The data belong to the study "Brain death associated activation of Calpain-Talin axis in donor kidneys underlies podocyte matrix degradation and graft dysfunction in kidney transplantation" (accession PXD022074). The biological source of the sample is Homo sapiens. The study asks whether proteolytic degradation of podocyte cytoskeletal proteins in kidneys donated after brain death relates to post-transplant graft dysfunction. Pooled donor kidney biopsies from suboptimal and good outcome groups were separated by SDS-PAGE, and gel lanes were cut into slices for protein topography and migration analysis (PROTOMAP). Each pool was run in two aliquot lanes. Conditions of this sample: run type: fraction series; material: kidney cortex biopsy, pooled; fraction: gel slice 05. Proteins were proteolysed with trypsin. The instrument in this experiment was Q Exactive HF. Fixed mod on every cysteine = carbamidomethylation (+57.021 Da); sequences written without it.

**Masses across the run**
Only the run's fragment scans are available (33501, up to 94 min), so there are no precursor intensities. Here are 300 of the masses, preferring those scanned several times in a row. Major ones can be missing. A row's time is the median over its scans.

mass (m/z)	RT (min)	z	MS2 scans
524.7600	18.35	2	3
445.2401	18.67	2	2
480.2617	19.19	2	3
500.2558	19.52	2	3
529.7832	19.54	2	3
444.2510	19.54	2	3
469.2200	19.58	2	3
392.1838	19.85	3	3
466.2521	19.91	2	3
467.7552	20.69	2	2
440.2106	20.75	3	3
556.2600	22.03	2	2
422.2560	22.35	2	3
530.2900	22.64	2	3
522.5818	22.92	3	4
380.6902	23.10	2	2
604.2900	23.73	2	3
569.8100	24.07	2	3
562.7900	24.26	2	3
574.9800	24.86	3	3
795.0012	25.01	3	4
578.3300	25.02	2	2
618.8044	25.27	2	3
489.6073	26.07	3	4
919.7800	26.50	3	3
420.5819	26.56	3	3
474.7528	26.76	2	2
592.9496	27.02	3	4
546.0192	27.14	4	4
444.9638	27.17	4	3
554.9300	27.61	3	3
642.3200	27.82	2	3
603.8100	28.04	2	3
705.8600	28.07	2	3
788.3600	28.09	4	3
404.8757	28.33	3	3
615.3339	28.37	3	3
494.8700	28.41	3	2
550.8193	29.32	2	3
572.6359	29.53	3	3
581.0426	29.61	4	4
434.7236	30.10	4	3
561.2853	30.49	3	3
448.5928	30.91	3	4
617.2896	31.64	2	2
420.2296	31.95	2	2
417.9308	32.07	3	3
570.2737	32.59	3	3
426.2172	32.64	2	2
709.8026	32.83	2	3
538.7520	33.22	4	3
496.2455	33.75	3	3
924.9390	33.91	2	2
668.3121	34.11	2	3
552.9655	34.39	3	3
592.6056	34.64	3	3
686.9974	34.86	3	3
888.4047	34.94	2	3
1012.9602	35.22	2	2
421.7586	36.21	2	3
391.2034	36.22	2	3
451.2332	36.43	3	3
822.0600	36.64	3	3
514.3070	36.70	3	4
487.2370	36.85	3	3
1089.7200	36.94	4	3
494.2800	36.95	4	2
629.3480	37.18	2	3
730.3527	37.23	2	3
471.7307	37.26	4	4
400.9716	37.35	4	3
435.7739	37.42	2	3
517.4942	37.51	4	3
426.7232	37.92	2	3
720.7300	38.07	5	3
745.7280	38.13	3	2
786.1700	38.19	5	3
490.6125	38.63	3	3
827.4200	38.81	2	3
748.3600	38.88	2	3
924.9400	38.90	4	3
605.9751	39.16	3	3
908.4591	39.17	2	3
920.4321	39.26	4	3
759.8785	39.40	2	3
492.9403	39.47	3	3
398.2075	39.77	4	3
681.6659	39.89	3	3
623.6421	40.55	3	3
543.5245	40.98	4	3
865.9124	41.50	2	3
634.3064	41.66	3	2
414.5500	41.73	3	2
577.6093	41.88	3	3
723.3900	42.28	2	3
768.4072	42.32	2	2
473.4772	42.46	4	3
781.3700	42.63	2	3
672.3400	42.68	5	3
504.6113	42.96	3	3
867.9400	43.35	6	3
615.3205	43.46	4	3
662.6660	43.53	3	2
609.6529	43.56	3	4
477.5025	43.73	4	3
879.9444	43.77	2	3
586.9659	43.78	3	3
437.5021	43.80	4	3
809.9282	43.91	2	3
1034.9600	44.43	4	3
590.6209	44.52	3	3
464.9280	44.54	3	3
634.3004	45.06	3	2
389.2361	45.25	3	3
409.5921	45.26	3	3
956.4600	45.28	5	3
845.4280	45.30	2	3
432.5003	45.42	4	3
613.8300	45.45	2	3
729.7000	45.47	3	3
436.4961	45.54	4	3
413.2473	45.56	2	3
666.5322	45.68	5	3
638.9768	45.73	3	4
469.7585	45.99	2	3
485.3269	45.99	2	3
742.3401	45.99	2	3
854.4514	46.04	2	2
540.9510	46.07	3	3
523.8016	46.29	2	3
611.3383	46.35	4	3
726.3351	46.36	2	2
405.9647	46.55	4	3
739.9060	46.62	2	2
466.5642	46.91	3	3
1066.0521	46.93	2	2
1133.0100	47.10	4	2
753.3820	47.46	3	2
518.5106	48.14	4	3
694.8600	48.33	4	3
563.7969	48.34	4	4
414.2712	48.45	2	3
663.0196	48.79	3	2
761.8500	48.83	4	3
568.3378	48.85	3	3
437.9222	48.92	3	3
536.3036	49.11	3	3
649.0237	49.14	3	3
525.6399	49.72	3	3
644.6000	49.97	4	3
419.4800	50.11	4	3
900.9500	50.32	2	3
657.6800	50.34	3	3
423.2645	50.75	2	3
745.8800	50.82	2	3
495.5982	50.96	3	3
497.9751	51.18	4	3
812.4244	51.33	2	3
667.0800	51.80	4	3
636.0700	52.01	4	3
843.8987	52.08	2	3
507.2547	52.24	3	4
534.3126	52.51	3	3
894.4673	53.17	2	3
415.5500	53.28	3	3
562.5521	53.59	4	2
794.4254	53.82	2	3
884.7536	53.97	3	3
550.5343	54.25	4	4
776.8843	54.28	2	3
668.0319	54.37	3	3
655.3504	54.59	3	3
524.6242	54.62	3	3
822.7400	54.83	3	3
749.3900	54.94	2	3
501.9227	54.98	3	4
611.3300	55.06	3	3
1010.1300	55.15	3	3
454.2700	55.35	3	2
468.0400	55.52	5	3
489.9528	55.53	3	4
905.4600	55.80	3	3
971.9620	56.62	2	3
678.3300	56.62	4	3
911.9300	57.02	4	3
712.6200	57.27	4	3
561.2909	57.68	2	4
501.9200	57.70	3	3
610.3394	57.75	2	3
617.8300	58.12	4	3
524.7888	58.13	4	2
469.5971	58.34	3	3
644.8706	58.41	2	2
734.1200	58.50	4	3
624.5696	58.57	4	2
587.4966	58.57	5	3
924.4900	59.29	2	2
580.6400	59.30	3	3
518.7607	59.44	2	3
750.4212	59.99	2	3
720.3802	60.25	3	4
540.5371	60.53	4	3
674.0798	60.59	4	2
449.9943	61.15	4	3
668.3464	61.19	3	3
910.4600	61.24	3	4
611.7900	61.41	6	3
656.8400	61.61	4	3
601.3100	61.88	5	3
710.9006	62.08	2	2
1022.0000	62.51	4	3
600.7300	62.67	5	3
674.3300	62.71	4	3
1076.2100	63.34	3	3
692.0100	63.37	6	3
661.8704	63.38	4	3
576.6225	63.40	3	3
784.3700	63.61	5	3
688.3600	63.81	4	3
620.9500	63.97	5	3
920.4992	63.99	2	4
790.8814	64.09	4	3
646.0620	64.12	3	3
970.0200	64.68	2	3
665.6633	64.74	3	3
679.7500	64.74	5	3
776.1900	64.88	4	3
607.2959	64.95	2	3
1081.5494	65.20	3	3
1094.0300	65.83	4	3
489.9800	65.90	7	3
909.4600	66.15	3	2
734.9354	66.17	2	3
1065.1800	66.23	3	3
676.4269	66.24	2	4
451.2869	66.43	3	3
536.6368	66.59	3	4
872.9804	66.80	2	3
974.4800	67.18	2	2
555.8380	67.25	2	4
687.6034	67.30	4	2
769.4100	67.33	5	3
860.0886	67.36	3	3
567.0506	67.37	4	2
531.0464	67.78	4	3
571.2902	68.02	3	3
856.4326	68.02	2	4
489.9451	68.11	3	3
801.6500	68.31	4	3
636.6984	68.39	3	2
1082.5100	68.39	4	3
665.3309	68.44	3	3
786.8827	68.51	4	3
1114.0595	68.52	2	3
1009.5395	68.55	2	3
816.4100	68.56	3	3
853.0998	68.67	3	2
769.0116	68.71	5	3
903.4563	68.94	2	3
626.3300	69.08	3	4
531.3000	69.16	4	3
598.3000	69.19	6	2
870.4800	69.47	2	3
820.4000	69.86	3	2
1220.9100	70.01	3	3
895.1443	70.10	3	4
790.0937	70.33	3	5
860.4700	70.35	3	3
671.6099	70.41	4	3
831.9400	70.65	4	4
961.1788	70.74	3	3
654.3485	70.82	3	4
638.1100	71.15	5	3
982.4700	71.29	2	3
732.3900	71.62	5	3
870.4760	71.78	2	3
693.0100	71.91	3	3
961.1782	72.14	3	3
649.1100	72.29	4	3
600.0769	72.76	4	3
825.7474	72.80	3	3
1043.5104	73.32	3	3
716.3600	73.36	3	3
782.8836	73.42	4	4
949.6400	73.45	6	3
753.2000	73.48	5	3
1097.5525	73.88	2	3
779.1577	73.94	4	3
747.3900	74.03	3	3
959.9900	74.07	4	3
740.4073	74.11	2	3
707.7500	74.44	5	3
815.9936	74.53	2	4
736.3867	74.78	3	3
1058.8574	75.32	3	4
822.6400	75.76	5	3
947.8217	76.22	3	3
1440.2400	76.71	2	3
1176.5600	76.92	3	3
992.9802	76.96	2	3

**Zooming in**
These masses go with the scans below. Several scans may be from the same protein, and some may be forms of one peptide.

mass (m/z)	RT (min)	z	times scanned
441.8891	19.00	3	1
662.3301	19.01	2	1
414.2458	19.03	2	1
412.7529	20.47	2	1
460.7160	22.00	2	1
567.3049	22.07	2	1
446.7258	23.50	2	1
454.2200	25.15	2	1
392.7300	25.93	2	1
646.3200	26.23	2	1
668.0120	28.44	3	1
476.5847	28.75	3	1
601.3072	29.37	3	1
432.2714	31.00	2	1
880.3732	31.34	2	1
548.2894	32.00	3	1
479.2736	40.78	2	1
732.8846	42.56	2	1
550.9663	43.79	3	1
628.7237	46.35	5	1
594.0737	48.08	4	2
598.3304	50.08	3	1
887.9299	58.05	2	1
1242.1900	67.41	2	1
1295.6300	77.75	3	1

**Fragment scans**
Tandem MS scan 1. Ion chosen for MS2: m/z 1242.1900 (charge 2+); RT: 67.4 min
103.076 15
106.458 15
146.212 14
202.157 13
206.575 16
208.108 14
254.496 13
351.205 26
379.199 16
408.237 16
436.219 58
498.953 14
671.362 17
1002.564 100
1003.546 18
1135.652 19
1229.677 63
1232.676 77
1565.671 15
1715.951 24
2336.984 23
Identified fragments: 1002.564 [y10], 1229.677 [y13 +GGI], 1715.951 [y17], 208.108 [b2-H2O], 379.199 [b4-NH3], 436.219 [b5-NH3], 1232.676 [precursor-H2O(2+)]
Peptide: QPAVGINSPLYLGGIPTSTGLSALR with an M+1 precursor
Confidence in the match: low
From: Slit homolog 3 protein (SLIT3, O75094), if the peptide is right

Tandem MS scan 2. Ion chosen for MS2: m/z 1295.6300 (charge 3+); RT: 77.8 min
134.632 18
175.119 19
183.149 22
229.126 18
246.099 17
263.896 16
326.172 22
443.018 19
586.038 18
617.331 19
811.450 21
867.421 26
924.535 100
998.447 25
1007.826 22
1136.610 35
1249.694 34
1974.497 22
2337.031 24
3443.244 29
Identified fragments: 175.119 [y1 +R], 617.331 [y5], 867.421 [y7 +YS], 998.447 [y8 +M], 811.450 [b7], 924.535 [b8 +I], 1136.610 [b10 +PD], 1249.694 [b11 +I], 326.172 [internal IPD]
Peptide: RPM[+15.9949]SIPIIPDIPIVDAQSGEDYDSFLMYSDDVLR with an M+1 precursor
Confidence in the match: low
Runners-up: RP[+15.9949]MSIPIIPDIPIVDAQSGEDYDSFLMYSDDVLR with an M+1 precursor [very low]; RPMSIP[+15.9949]IIPDIPIVDAQSGEDYDSFLMYSDDVLR with an M+1 precursor [very low]
From: Integrin beta-4 (ITGB4, P16144), if the peptide is right

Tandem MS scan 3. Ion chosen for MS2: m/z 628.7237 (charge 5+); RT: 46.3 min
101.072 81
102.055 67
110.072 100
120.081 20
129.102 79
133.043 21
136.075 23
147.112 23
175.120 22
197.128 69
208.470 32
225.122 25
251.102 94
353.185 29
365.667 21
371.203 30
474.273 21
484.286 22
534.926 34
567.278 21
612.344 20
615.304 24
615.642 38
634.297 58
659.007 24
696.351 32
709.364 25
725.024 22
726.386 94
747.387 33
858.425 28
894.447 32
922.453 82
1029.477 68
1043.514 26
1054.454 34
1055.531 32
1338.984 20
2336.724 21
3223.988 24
Identified fragments: 147.112 [y1 +K], 371.203 [y3 +HS], 484.286 [y4 +L], 612.344 [y5 +Q], 726.386 [y6 +N], 225.122 [b2 +[-17.0265]-QL], 353.185 [b3 +Q], 894.447 [b7], 534.926 [b13(3+)], 858.425 [b14(2+) +L], 922.453 [b15(2+) +Q], 615.304 [b15(3+)], 129.102 [y1-H2O], 709.364 [y6-NH3], 747.387 [b6-H2O], 197.128 [a2], 101.072 [immonium Q], 102.055 [immonium E], 110.072 [immonium H], 615.642 [b15(3+) M+1]
Peptide: [-17.0265]-QLQQQREEKEQHGLQLQSEINQLHSK
Confidence in the match: fairly high
From: Early endosome antigen 1 (EEA1, Q15075)

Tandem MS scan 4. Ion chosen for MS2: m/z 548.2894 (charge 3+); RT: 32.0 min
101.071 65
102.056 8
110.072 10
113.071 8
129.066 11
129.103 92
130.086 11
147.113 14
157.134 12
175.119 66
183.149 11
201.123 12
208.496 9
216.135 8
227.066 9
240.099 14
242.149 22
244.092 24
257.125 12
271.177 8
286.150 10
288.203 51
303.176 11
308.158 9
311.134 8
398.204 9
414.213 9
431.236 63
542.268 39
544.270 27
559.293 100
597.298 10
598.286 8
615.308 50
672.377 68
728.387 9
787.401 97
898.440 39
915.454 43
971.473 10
Identified fragments: 175.119 [y1 +R], 303.176 [y2 +Q], 431.236 [y3 +Q], 559.293 [y4 +Q], 672.377 [y5 +L], 787.401 [y6 +D], 915.454 [y7 +Q], 544.270 [b5], 615.308 [b6 +A], 308.158 [b6(2+)], 728.387 [b7 +L], 971.473 [b9 +QD], 286.150 [y2-NH3], 414.213 [y3-NH3], 542.268 [y4-NH3], 898.440 [y7-NH3], 398.204 [b4-H2O], 597.298 [b6-H2O], 598.286 [b6-NH3], 216.135 [internal SK], 242.149 [internal LQ], 244.092 [internal QD], 257.125 [internal QQ], 101.071 [immonium Q], 102.056 [immonium E]
Peptide: ASKEQALQDLQQQR
Confidence in the match: high
From: Early endosome antigen 1 (EEA1, Q15075)

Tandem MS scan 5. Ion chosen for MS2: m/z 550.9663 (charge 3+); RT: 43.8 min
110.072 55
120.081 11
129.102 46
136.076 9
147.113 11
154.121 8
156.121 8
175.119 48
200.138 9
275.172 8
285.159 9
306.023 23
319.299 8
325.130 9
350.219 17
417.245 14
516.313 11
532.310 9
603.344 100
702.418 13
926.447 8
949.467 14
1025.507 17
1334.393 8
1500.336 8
Identified fragments: 175.119 [y1 +R], 417.245 [y3 +IE], 516.313 [y4 +V], 603.344 [y5 +S], 702.418 [y6 +V], 350.219 [b3 +VLH], 949.467 [b8], 110.072 [immonium H]
Peptide: VLHLEDNQVSVIER
Confidence in the match: fairly high
From: Slit homolog 3 protein (SLIT3, O75094)

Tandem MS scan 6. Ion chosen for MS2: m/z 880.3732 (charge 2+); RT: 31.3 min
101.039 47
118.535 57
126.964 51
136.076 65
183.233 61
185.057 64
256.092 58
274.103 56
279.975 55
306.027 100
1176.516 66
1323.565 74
Identified fragments: 1176.516 [y10], 1323.565 [y11 +F], 274.103 [b3 +DSA], 185.057 [b2-H2O], 256.092 [b3-H2O], 136.076 [immonium Y]
Peptide: DSAYFSDNDSEPEKR
Confidence in the match: low
From: Serine/threonine-protein kinase LMTK2 (LMTK2, Q8IWU2), if the peptide is right

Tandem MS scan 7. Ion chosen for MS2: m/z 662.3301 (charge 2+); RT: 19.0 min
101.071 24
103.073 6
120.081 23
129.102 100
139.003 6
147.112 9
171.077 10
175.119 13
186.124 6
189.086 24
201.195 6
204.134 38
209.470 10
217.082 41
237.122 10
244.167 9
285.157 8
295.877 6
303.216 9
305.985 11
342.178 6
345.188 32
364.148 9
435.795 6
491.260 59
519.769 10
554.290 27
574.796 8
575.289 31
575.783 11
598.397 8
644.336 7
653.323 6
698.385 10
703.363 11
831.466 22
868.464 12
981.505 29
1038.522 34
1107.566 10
Identified fragments: 147.112 [y1 +K], 204.134 [y2 +G], 703.363 [y6], 831.466 [y7 +K], 1107.566 [y9 +FE], 554.290 [y9(2+)], 217.082 [b2 +SE], 364.148 [b3 +F], 129.102 [y1-H2O], 186.124 [y2-H2O], 189.086 [a2], 653.323 [precursor-H2O(2+)], 101.071 [immonium Q], 120.081 [immonium F]
Peptide: SEFEKENQKGK
Confidence in the match: high
From: Early endosome antigen 1 (EEA1, Q15075)

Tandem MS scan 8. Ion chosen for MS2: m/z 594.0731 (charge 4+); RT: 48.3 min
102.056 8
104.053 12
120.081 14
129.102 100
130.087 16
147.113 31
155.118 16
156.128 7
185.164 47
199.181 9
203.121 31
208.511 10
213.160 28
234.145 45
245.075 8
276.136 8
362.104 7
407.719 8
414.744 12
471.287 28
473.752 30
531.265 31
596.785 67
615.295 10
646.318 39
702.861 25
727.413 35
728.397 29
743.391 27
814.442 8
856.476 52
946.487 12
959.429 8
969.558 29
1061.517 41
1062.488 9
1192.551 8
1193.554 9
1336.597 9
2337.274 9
Identified fragments: 147.113 [y1 +K], 946.487 [y9], 473.752 [y9(2+)], 1061.517 [y10 +D], 531.265 [y10(2+)], 1192.551 [y11 +M], 596.785 [y11(2+)], 129.102 [y1-H2O], 130.087 [y1-NH3], 102.056 [immonium E], 104.053 [immonium M], 1193.554 [y11 M+1]
Peptide: AKQILATVKN[+0.9840]IMDSVNLAAEDK
Confidence in the match: very low
Runners-up: AKQILATVKNIMDSVNLAAEDK with an M+1 precursor [very low]; AKQ[+0.9840]ILATVKNIMDSVNLAAEDK [very low]
From: Mitofusin-1 (MFN1, Q8IWA4), if the peptide is right

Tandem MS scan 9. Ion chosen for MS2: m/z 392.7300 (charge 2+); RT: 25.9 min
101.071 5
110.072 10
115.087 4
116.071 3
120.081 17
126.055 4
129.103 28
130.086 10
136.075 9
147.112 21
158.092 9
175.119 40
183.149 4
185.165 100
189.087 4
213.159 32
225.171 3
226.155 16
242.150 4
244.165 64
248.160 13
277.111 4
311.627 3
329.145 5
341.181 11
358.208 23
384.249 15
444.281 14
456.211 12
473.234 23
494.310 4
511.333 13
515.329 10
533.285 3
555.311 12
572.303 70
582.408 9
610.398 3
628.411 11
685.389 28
Identified fragments: 147.112 [y1 +K], 244.165 [y2 +P], 358.208 [y3 +N], 473.234 [y4 +D], 572.303 [y5 +V], 685.389 [y6 +L], 213.159 [b2 +VL], 129.103 [y1-H2O], 130.086 [y1-NH3], 226.155 [y2-H2O], 341.181 [y3-NH3], 456.211 [y4-NH3], 185.165 [a2], 329.145 [internal VDN]
Peptide: VLVDNPK
Confidence in the match: fairly high
From: Integrin beta-4 (ITGB4, P16144)

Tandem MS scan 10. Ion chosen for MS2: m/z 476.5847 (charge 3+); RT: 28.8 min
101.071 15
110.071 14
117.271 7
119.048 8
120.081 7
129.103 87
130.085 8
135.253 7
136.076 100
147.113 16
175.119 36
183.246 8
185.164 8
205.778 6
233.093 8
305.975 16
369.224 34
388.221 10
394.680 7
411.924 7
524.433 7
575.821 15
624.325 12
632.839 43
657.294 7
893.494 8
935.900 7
Identified fragments: 175.119 [y1 +R], 369.224 [y3 +PP], 893.494 [y8], 575.821 [y10(2+) +TR], 632.839 [y11(2+) +N], 624.325 [y11-NH3(2+)], 101.071 [immonium Q], 136.076 [immonium Y]
Peptide: YNTRPLGQEPPR
Confidence in the match: fairly high
From: Latent-transforming growth factor beta-binding protein 4 (LTBP4, Q8N2S1)

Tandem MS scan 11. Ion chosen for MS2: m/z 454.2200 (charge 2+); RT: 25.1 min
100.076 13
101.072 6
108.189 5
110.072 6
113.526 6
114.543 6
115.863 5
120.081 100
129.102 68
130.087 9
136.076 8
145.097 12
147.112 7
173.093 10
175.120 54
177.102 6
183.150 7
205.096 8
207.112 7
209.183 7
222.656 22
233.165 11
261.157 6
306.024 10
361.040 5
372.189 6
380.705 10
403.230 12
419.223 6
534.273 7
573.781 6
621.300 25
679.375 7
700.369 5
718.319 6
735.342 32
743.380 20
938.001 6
Identified fragments: 175.120 [y1 +R], 403.230 [y3 +ID], 534.273 [y4 +M], 621.300 [y5 +S], 735.342 [y6 +N], 173.093 [b2 +AT], 718.319 [y6-NH3], 145.097 [a2]
Peptide: ATNSMIDR
Confidence in the match: high
From: Neural cell adhesion molecule L1 (L1CAM, P32004)

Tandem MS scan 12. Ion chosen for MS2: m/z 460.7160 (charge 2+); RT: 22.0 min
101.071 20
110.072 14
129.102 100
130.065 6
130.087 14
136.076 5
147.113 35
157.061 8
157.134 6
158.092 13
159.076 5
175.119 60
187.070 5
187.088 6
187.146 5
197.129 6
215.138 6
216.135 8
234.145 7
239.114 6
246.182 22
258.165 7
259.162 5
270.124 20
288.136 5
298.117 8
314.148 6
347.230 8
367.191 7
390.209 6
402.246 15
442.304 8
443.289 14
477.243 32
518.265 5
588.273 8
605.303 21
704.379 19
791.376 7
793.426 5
Identified fragments: 175.119 [y1 +R], 390.209 [y3 +SQ], 477.243 [y4 +S], 605.303 [y5 +Q], 791.376 [y6 +W], 158.092 [y1-NH3], 588.273 [y5-NH3], 298.117 [b2-H2O], 288.136 [a2], 101.071 [immonium Q]
Peptide: EWQSSQR
Confidence in the match: high
From: Early endosome antigen 1 (EEA1, Q15075)

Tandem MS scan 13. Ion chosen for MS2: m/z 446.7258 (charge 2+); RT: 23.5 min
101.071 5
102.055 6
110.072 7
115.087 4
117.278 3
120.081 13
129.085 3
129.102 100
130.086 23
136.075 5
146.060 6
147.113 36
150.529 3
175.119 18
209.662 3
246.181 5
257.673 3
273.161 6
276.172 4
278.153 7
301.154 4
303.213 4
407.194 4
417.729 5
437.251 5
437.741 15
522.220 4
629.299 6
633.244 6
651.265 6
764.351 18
Identified fragments: 147.113 [y1 +K], 278.153 [y2 +M], 407.194 [y3 +E], 522.220 [y4 +D], 651.265 [y5 +E], 764.351 [y6 +L], 129.102 [y1-H2O], 130.086 [y1-NH3], 102.055 [immonium E]
Peptide: KLEDEMK
Confidence in the match: high
From: Kinase D-interacting substrate of 220 kDa (KIDINS220, Q9ULH0)

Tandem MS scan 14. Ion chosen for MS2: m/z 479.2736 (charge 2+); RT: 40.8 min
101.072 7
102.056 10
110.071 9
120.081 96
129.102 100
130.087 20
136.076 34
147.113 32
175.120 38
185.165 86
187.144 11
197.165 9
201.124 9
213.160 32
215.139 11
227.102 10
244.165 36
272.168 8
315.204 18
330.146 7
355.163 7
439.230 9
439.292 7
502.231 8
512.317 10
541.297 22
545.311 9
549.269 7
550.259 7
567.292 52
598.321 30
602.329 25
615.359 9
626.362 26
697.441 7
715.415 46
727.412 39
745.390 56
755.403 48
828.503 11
Identified fragments: 147.113 [y1 +K], 244.165 [y2 +P], 315.204 [y3 +A], 541.297 [y5 +PE], 598.321 [y6 +G], 745.390 [y7 +F], 213.160 [b2 +VL], 129.102 [y1-H2O], 130.087 [y1-NH3], 185.165 [a2], 227.102 [internal PE], 355.163 [internal GPEA], 102.056 [immonium E], 120.081 [immonium F]
Peptide: VLFGPEAPK
Confidence in the match: high
From: SWI/SNF-related matrix-associated actin-dependent regulator of chromatin subfamily A member 2 (SMARCA2, P51531)

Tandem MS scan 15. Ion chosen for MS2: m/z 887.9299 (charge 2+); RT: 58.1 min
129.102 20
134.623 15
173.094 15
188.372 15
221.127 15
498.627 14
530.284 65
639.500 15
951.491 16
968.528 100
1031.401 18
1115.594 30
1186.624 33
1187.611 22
Identified fragments: 530.284 [y4], 968.528 [y8], 1115.594 [y9 +F], 1186.624 [y10 +A], 951.491 [y8-NH3]
Peptide: DSSNNAAFPILDHFAR
Confidence in the match: fairly high
From: Serine/threonine-protein kinase LMTK2 (LMTK2, Q8IWU2)

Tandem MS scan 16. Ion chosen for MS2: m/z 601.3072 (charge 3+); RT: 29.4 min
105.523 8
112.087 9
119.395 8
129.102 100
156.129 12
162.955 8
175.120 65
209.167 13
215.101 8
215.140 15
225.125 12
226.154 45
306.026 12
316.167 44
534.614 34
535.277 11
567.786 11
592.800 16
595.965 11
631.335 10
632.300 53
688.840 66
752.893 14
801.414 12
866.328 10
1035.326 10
Identified fragments: 175.120 [y1 +R], 631.335 [y5], 316.167 [y5(2+)], 567.786 [y10(2+)], 632.300 [y11(2+) +E], 688.840 [y12(2+) +I], 752.893 [y13(2+) +K], 801.414 [y14(2+) +P], 534.614 [y14(3+)], 226.154 [internal PK], 112.087 [immonium R-NH3]
Peptide: EAPKIETSSLDGENRR
Confidence in the match: fairly high
From: Nidogen-2 (NID2, Q14112)

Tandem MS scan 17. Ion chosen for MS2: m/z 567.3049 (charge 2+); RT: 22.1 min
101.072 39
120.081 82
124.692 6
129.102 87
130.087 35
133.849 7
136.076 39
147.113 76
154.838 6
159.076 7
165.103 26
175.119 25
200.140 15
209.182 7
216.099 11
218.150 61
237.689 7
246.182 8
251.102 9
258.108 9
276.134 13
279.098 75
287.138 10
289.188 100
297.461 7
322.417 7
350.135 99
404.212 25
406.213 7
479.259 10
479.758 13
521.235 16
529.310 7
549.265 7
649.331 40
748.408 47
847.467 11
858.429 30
Identified fragments: 147.113 [y1 +K], 246.182 [y2 +V], 406.213 [y3 +C], 521.235 [y4 +D], 649.331 [y5 +K], 748.408 [y6 +V], 847.467 [y7 +V], 159.076 [b2 +AS], 287.138 [b3 +Q], 129.102 [y1-H2O], 130.087 [y1-NH3], 479.259 [y8-H2O(2+)], 479.758 [y8-NH3(2+)], 101.072 [immonium Q]
Peptide: ASQVVKDCVK
Confidence in the match: high
From: Protein unc-13 homolog B (UNC13B, O14795) (or a close relative)

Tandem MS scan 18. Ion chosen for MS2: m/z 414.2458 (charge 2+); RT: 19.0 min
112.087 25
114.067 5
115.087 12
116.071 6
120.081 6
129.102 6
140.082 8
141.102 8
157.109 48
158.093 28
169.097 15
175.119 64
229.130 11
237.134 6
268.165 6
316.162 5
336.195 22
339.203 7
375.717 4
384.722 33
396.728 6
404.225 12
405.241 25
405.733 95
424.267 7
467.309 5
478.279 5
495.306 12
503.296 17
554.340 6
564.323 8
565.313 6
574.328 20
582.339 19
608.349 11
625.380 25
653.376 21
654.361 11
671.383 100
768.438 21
Identified fragments: 175.119 [y1 +R], 404.225 [y4 +ASA], 503.296 [y5 +V], 574.328 [y6 +A], 671.383 [y7 +P], 336.195 [y7(2+)], 424.267 [b4], 495.306 [b5 +A], 582.339 [b6 +S], 653.376 [b7 +A], 157.109 [y1-H2O], 158.093 [y1-NH3], 229.130 [y2-NH3], 316.162 [y3-NH3], 654.361 [y7-NH3], 237.134 [b2-NH3], 478.279 [b5-NH3], 564.323 [b6-H2O], 565.313 [b6-NH3], 467.309 [a5], 554.340 [a6], 625.380 [a7], 405.241 [precursor-H2O(2+)], 405.733 [precursor-NH3(2+)], 141.102 [internal PA-CO], 169.097 [internal PA], 268.165 [internal PAV], 339.203 [internal PAVA], 112.087 [immonium R-NH3]
Peptide: RPAVASAR
Confidence in the match: fairly high

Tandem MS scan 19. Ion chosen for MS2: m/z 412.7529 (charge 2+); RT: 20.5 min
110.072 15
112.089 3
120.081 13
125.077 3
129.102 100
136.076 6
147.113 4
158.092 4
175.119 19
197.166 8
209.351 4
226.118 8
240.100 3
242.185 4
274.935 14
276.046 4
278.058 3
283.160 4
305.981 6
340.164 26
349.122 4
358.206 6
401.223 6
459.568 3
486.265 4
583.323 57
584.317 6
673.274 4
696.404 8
Identified fragments: 147.113 [y1 +K], 358.206 [y3 +NP], 486.265 [y4 +Q], 583.323 [y5 +P], 696.404 [y6 +L], 242.185 [b2 +KL], 129.102 [y1-H2O]
Peptide: KLPQNPK
Confidence in the match: high
From: DDB1- and CUL4-associated factor 1 (DCAF1, Q9Y4B6)

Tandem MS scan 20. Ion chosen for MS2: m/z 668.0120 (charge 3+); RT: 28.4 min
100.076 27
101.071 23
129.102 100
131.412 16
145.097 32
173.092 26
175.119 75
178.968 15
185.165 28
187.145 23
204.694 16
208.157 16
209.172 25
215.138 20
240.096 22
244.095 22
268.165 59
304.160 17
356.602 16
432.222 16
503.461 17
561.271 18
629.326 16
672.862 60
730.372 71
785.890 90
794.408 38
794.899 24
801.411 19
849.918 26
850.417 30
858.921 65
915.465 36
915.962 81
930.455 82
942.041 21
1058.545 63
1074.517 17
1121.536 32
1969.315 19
Identified fragments: 175.119 [y1 +R], 304.160 [y2 +E], 432.222 [y3 +Q], 801.411 [y6 +QQL], 930.455 [y7 +E], 1058.545 [y8 +K], 672.862 [y11(2+) +SAK], 730.372 [y12(2+) +D], 794.408 [y13(2+) +Q], 858.921 [y14(2+) +E], 915.465 [y15(2+) +L], 173.092 [b2 +AT], 785.890 [y13-NH3(2+)], 849.918 [y14-H2O(2+)], 850.417 [y14-NH3(2+)], 268.165 [b3-H2O], 145.097 [a2], 187.145 [internal TL-CO], 215.138 [internal TL], 101.071 [immonium Q]
Peptide: ATLEQDSAKKEQQLQER
Confidence in the match: high
From: Early endosome antigen 1 (EEA1, Q15075)

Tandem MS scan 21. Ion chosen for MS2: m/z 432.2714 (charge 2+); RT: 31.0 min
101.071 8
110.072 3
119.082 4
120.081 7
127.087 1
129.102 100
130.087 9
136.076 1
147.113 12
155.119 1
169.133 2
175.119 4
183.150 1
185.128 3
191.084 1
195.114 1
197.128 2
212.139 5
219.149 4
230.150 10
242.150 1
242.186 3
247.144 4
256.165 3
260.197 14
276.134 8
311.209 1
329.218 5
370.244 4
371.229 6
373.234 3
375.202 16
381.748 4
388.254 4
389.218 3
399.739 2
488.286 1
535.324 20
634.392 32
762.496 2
Identified fragments: 147.113 [y1 +K], 260.197 [y2 +L], 388.254 [y3 +Q], 535.324 [y4 +F], 634.392 [y5 +V], 381.748 [y6(2+) +K], 230.150 [b2 +TK], 329.218 [b3 +V], 129.102 [y1-H2O], 130.087 [y1-NH3], 242.186 [y2-H2O], 370.244 [y3-H2O], 371.229 [y3-NH3], 373.234 [y6-NH3(2+)], 212.139 [b2-H2O], 311.209 [b3-H2O], 219.149 [internal VF-CO], 242.150 [internal QL], 247.144 [internal VF], 276.134 [internal FQ], 375.202 [internal VFQ], 389.218 [internal FQL], 488.286 [internal VFQL], 101.071 [immonium Q], 120.081 [immonium F]
Peptide: TKVFQLK
Confidence in the match: high
From: Alpha-2-macroglobulin (A2M, P01023)

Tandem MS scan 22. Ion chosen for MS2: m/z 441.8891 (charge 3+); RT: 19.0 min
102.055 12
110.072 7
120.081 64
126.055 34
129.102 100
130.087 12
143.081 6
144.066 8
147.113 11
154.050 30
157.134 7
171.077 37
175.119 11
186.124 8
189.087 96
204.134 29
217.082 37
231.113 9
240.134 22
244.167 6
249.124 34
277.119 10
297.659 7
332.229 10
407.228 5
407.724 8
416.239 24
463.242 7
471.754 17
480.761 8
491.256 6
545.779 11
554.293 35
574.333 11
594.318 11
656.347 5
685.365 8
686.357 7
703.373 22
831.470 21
The same neutral mass as scan 7, in a different charge state and at about the same time. Shared peaks include that scan's b2, y1, y2, y6, y7 and y9(2+).
Identified fragments: 147.113 [y1 +K], 204.134 [y2 +G], 332.229 [y3 +K], 574.333 [y5 +NQ], 703.373 [y6 +E], 831.470 [y7 +K], 416.239 [y7(2+)], 480.761 [y8(2+) +E], 554.293 [y9(2+) +F], 217.082 [b2 +SE], 129.102 [y1-H2O], 130.087 [y1-NH3], 186.124 [y2-H2O], 685.365 [y6-H2O], 407.724 [y7-NH3(2+)], 471.754 [y8-H2O(2+)], 545.779 [y9-NH3(2+)], 189.087 [a2], 249.124 [internal EF-CO], 277.119 [internal EF], 102.055 [immonium E], 120.081 [immonium F]
Peptide: SEFEKENQKGK
Confidence in the match: high
From: Early endosome antigen 1 (EEA1, Q15075)

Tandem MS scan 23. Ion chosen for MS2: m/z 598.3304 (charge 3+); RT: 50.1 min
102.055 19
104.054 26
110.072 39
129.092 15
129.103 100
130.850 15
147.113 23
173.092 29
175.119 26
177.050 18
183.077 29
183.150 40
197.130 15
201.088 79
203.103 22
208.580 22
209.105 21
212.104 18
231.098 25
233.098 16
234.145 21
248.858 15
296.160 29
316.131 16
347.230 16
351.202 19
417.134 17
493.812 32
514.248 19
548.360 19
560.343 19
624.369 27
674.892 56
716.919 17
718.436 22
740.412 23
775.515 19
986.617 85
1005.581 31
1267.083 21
Identified fragments: 147.113 [y1 +K], 234.145 [y2 +S], 347.230 [y3 +L], 1005.581 [y9], 624.369 [y11(2+) +EL], 674.892 [y12(2+) +T], 740.412 [y13(2+) +M], 201.088 [b2 +EA], 129.103 [y1-H2O], 183.077 [b2-H2O], 296.160 [b3-H2O], 102.055 [a1], 173.092 [a2], 104.054 [immonium M]
Peptide: EALMTELSTVKDKLSK
Confidence in the match: high
From: Early endosome antigen 1 (EEA1, Q15075)

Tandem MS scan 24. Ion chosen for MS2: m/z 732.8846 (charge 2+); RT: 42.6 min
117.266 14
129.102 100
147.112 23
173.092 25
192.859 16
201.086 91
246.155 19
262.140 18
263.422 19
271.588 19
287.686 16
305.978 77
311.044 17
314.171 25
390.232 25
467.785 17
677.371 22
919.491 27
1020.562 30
Against scan 23, this peptide measures about 328.21 Da lighter. Recurring here: scan 23's b2 and y1. Moved by the same mass: that scan's y9 to 677.371 (y6 here).
Identified fragments: 147.112 [y1 +K], 262.140 [y2 +D], 390.232 [y3 +K], 677.371 [y6 +STV], 1020.562 [y9 +TEL], 201.086 [b2 +EA], 314.171 [b3 +L], 129.102 [y1-H2O], 173.092 [a2]
Peptide: EALMTELSTVKDK
Confidence in the match: high
From: Early endosome antigen 1 (EEA1, Q15075)

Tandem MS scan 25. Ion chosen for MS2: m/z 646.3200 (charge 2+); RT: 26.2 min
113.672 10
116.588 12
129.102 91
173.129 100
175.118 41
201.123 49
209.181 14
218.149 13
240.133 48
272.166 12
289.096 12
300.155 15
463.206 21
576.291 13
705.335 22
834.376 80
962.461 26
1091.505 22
Identified fragments: 175.118 [y1 +R], 463.206 [y3 +CQ], 576.291 [y4 +L], 705.335 [y5 +E], 834.376 [y6 +E], 962.461 [y7 +K], 1091.505 [y8 +E], 201.123 [b2 +SL], 173.129 [a2], 289.096 [internal CQ]
Peptide: SLEKEELCQR
Confidence in the match: high
From: Intersectin-2 (ITSN2, Q9NZM3)

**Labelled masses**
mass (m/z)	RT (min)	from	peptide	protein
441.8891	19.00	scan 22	SEFEKENQKGK	EEA1
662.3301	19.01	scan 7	SEFEKENQKGK	EEA1
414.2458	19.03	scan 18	RPAVASAR	-
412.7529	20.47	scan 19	KLPQNPK	DCAF1
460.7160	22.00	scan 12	EWQSSQR	EEA1
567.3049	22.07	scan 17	ASQVVKDCVK	UNC13B (or a close relative)
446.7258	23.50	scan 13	KLEDEMK	KIDINS220
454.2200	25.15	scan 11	ATNSMIDR	L1CAM
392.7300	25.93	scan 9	VLVDNPK	ITGB4
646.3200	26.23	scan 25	SLEKEELCQR	ITSN2
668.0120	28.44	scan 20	ATLEQDSAKKEQQLQER	EEA1
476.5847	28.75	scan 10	YNTRPLGQEPPR	LTBP4
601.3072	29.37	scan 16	EAPKIETSSLDGENRR	NID2
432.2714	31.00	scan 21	TKVFQLK	A2M
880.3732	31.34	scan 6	DSAYFSDNDSEPEKR (uncertain)	LMTK2, if the peptide is right
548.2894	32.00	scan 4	ASKEQALQDLQQQR	EEA1
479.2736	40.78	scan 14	VLFGPEAPK	SMARCA2
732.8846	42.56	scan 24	EALMTELSTVKDK	EEA1
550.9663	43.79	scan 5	VLHLEDNQVSVIER	SLIT3
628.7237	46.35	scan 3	[-17.0265]-QLQQQREEKEQHGLQLQSEINQLHSK	EEA1
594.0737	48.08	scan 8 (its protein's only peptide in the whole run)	AKQILATVKN[+0.9840]IMDSVNLAAEDK (only a guess)	MFN1, if the peptide is right (rests on one peptide)
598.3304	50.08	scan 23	EALMTELSTVKDKLSK	EEA1
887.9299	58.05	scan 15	DSSNNAAFPILDHFAR	LMTK2
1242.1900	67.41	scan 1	QPAVGINSPLYLGGIPTSTGLSALR with an M+1 precursor (uncertain)	SLIT3, if the peptide is right
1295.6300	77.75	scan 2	RPM[+15.9949]SIPIIPDIPIVDAQSGEDYDSFLMYSDDVLR with an M+1 precursor (only a guess)	ITGB4, if the peptide is right

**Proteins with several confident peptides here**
- Scans 3, 4, 7, 12, 20, 22, 23 and 24: 7 peptides of Early endosome antigen 1 (EEA1, Q15075). These scans cover residues 397-422, 744-757, 849-864, 874-884, 1085-1101 and 1256-1262 of its 1411 residues.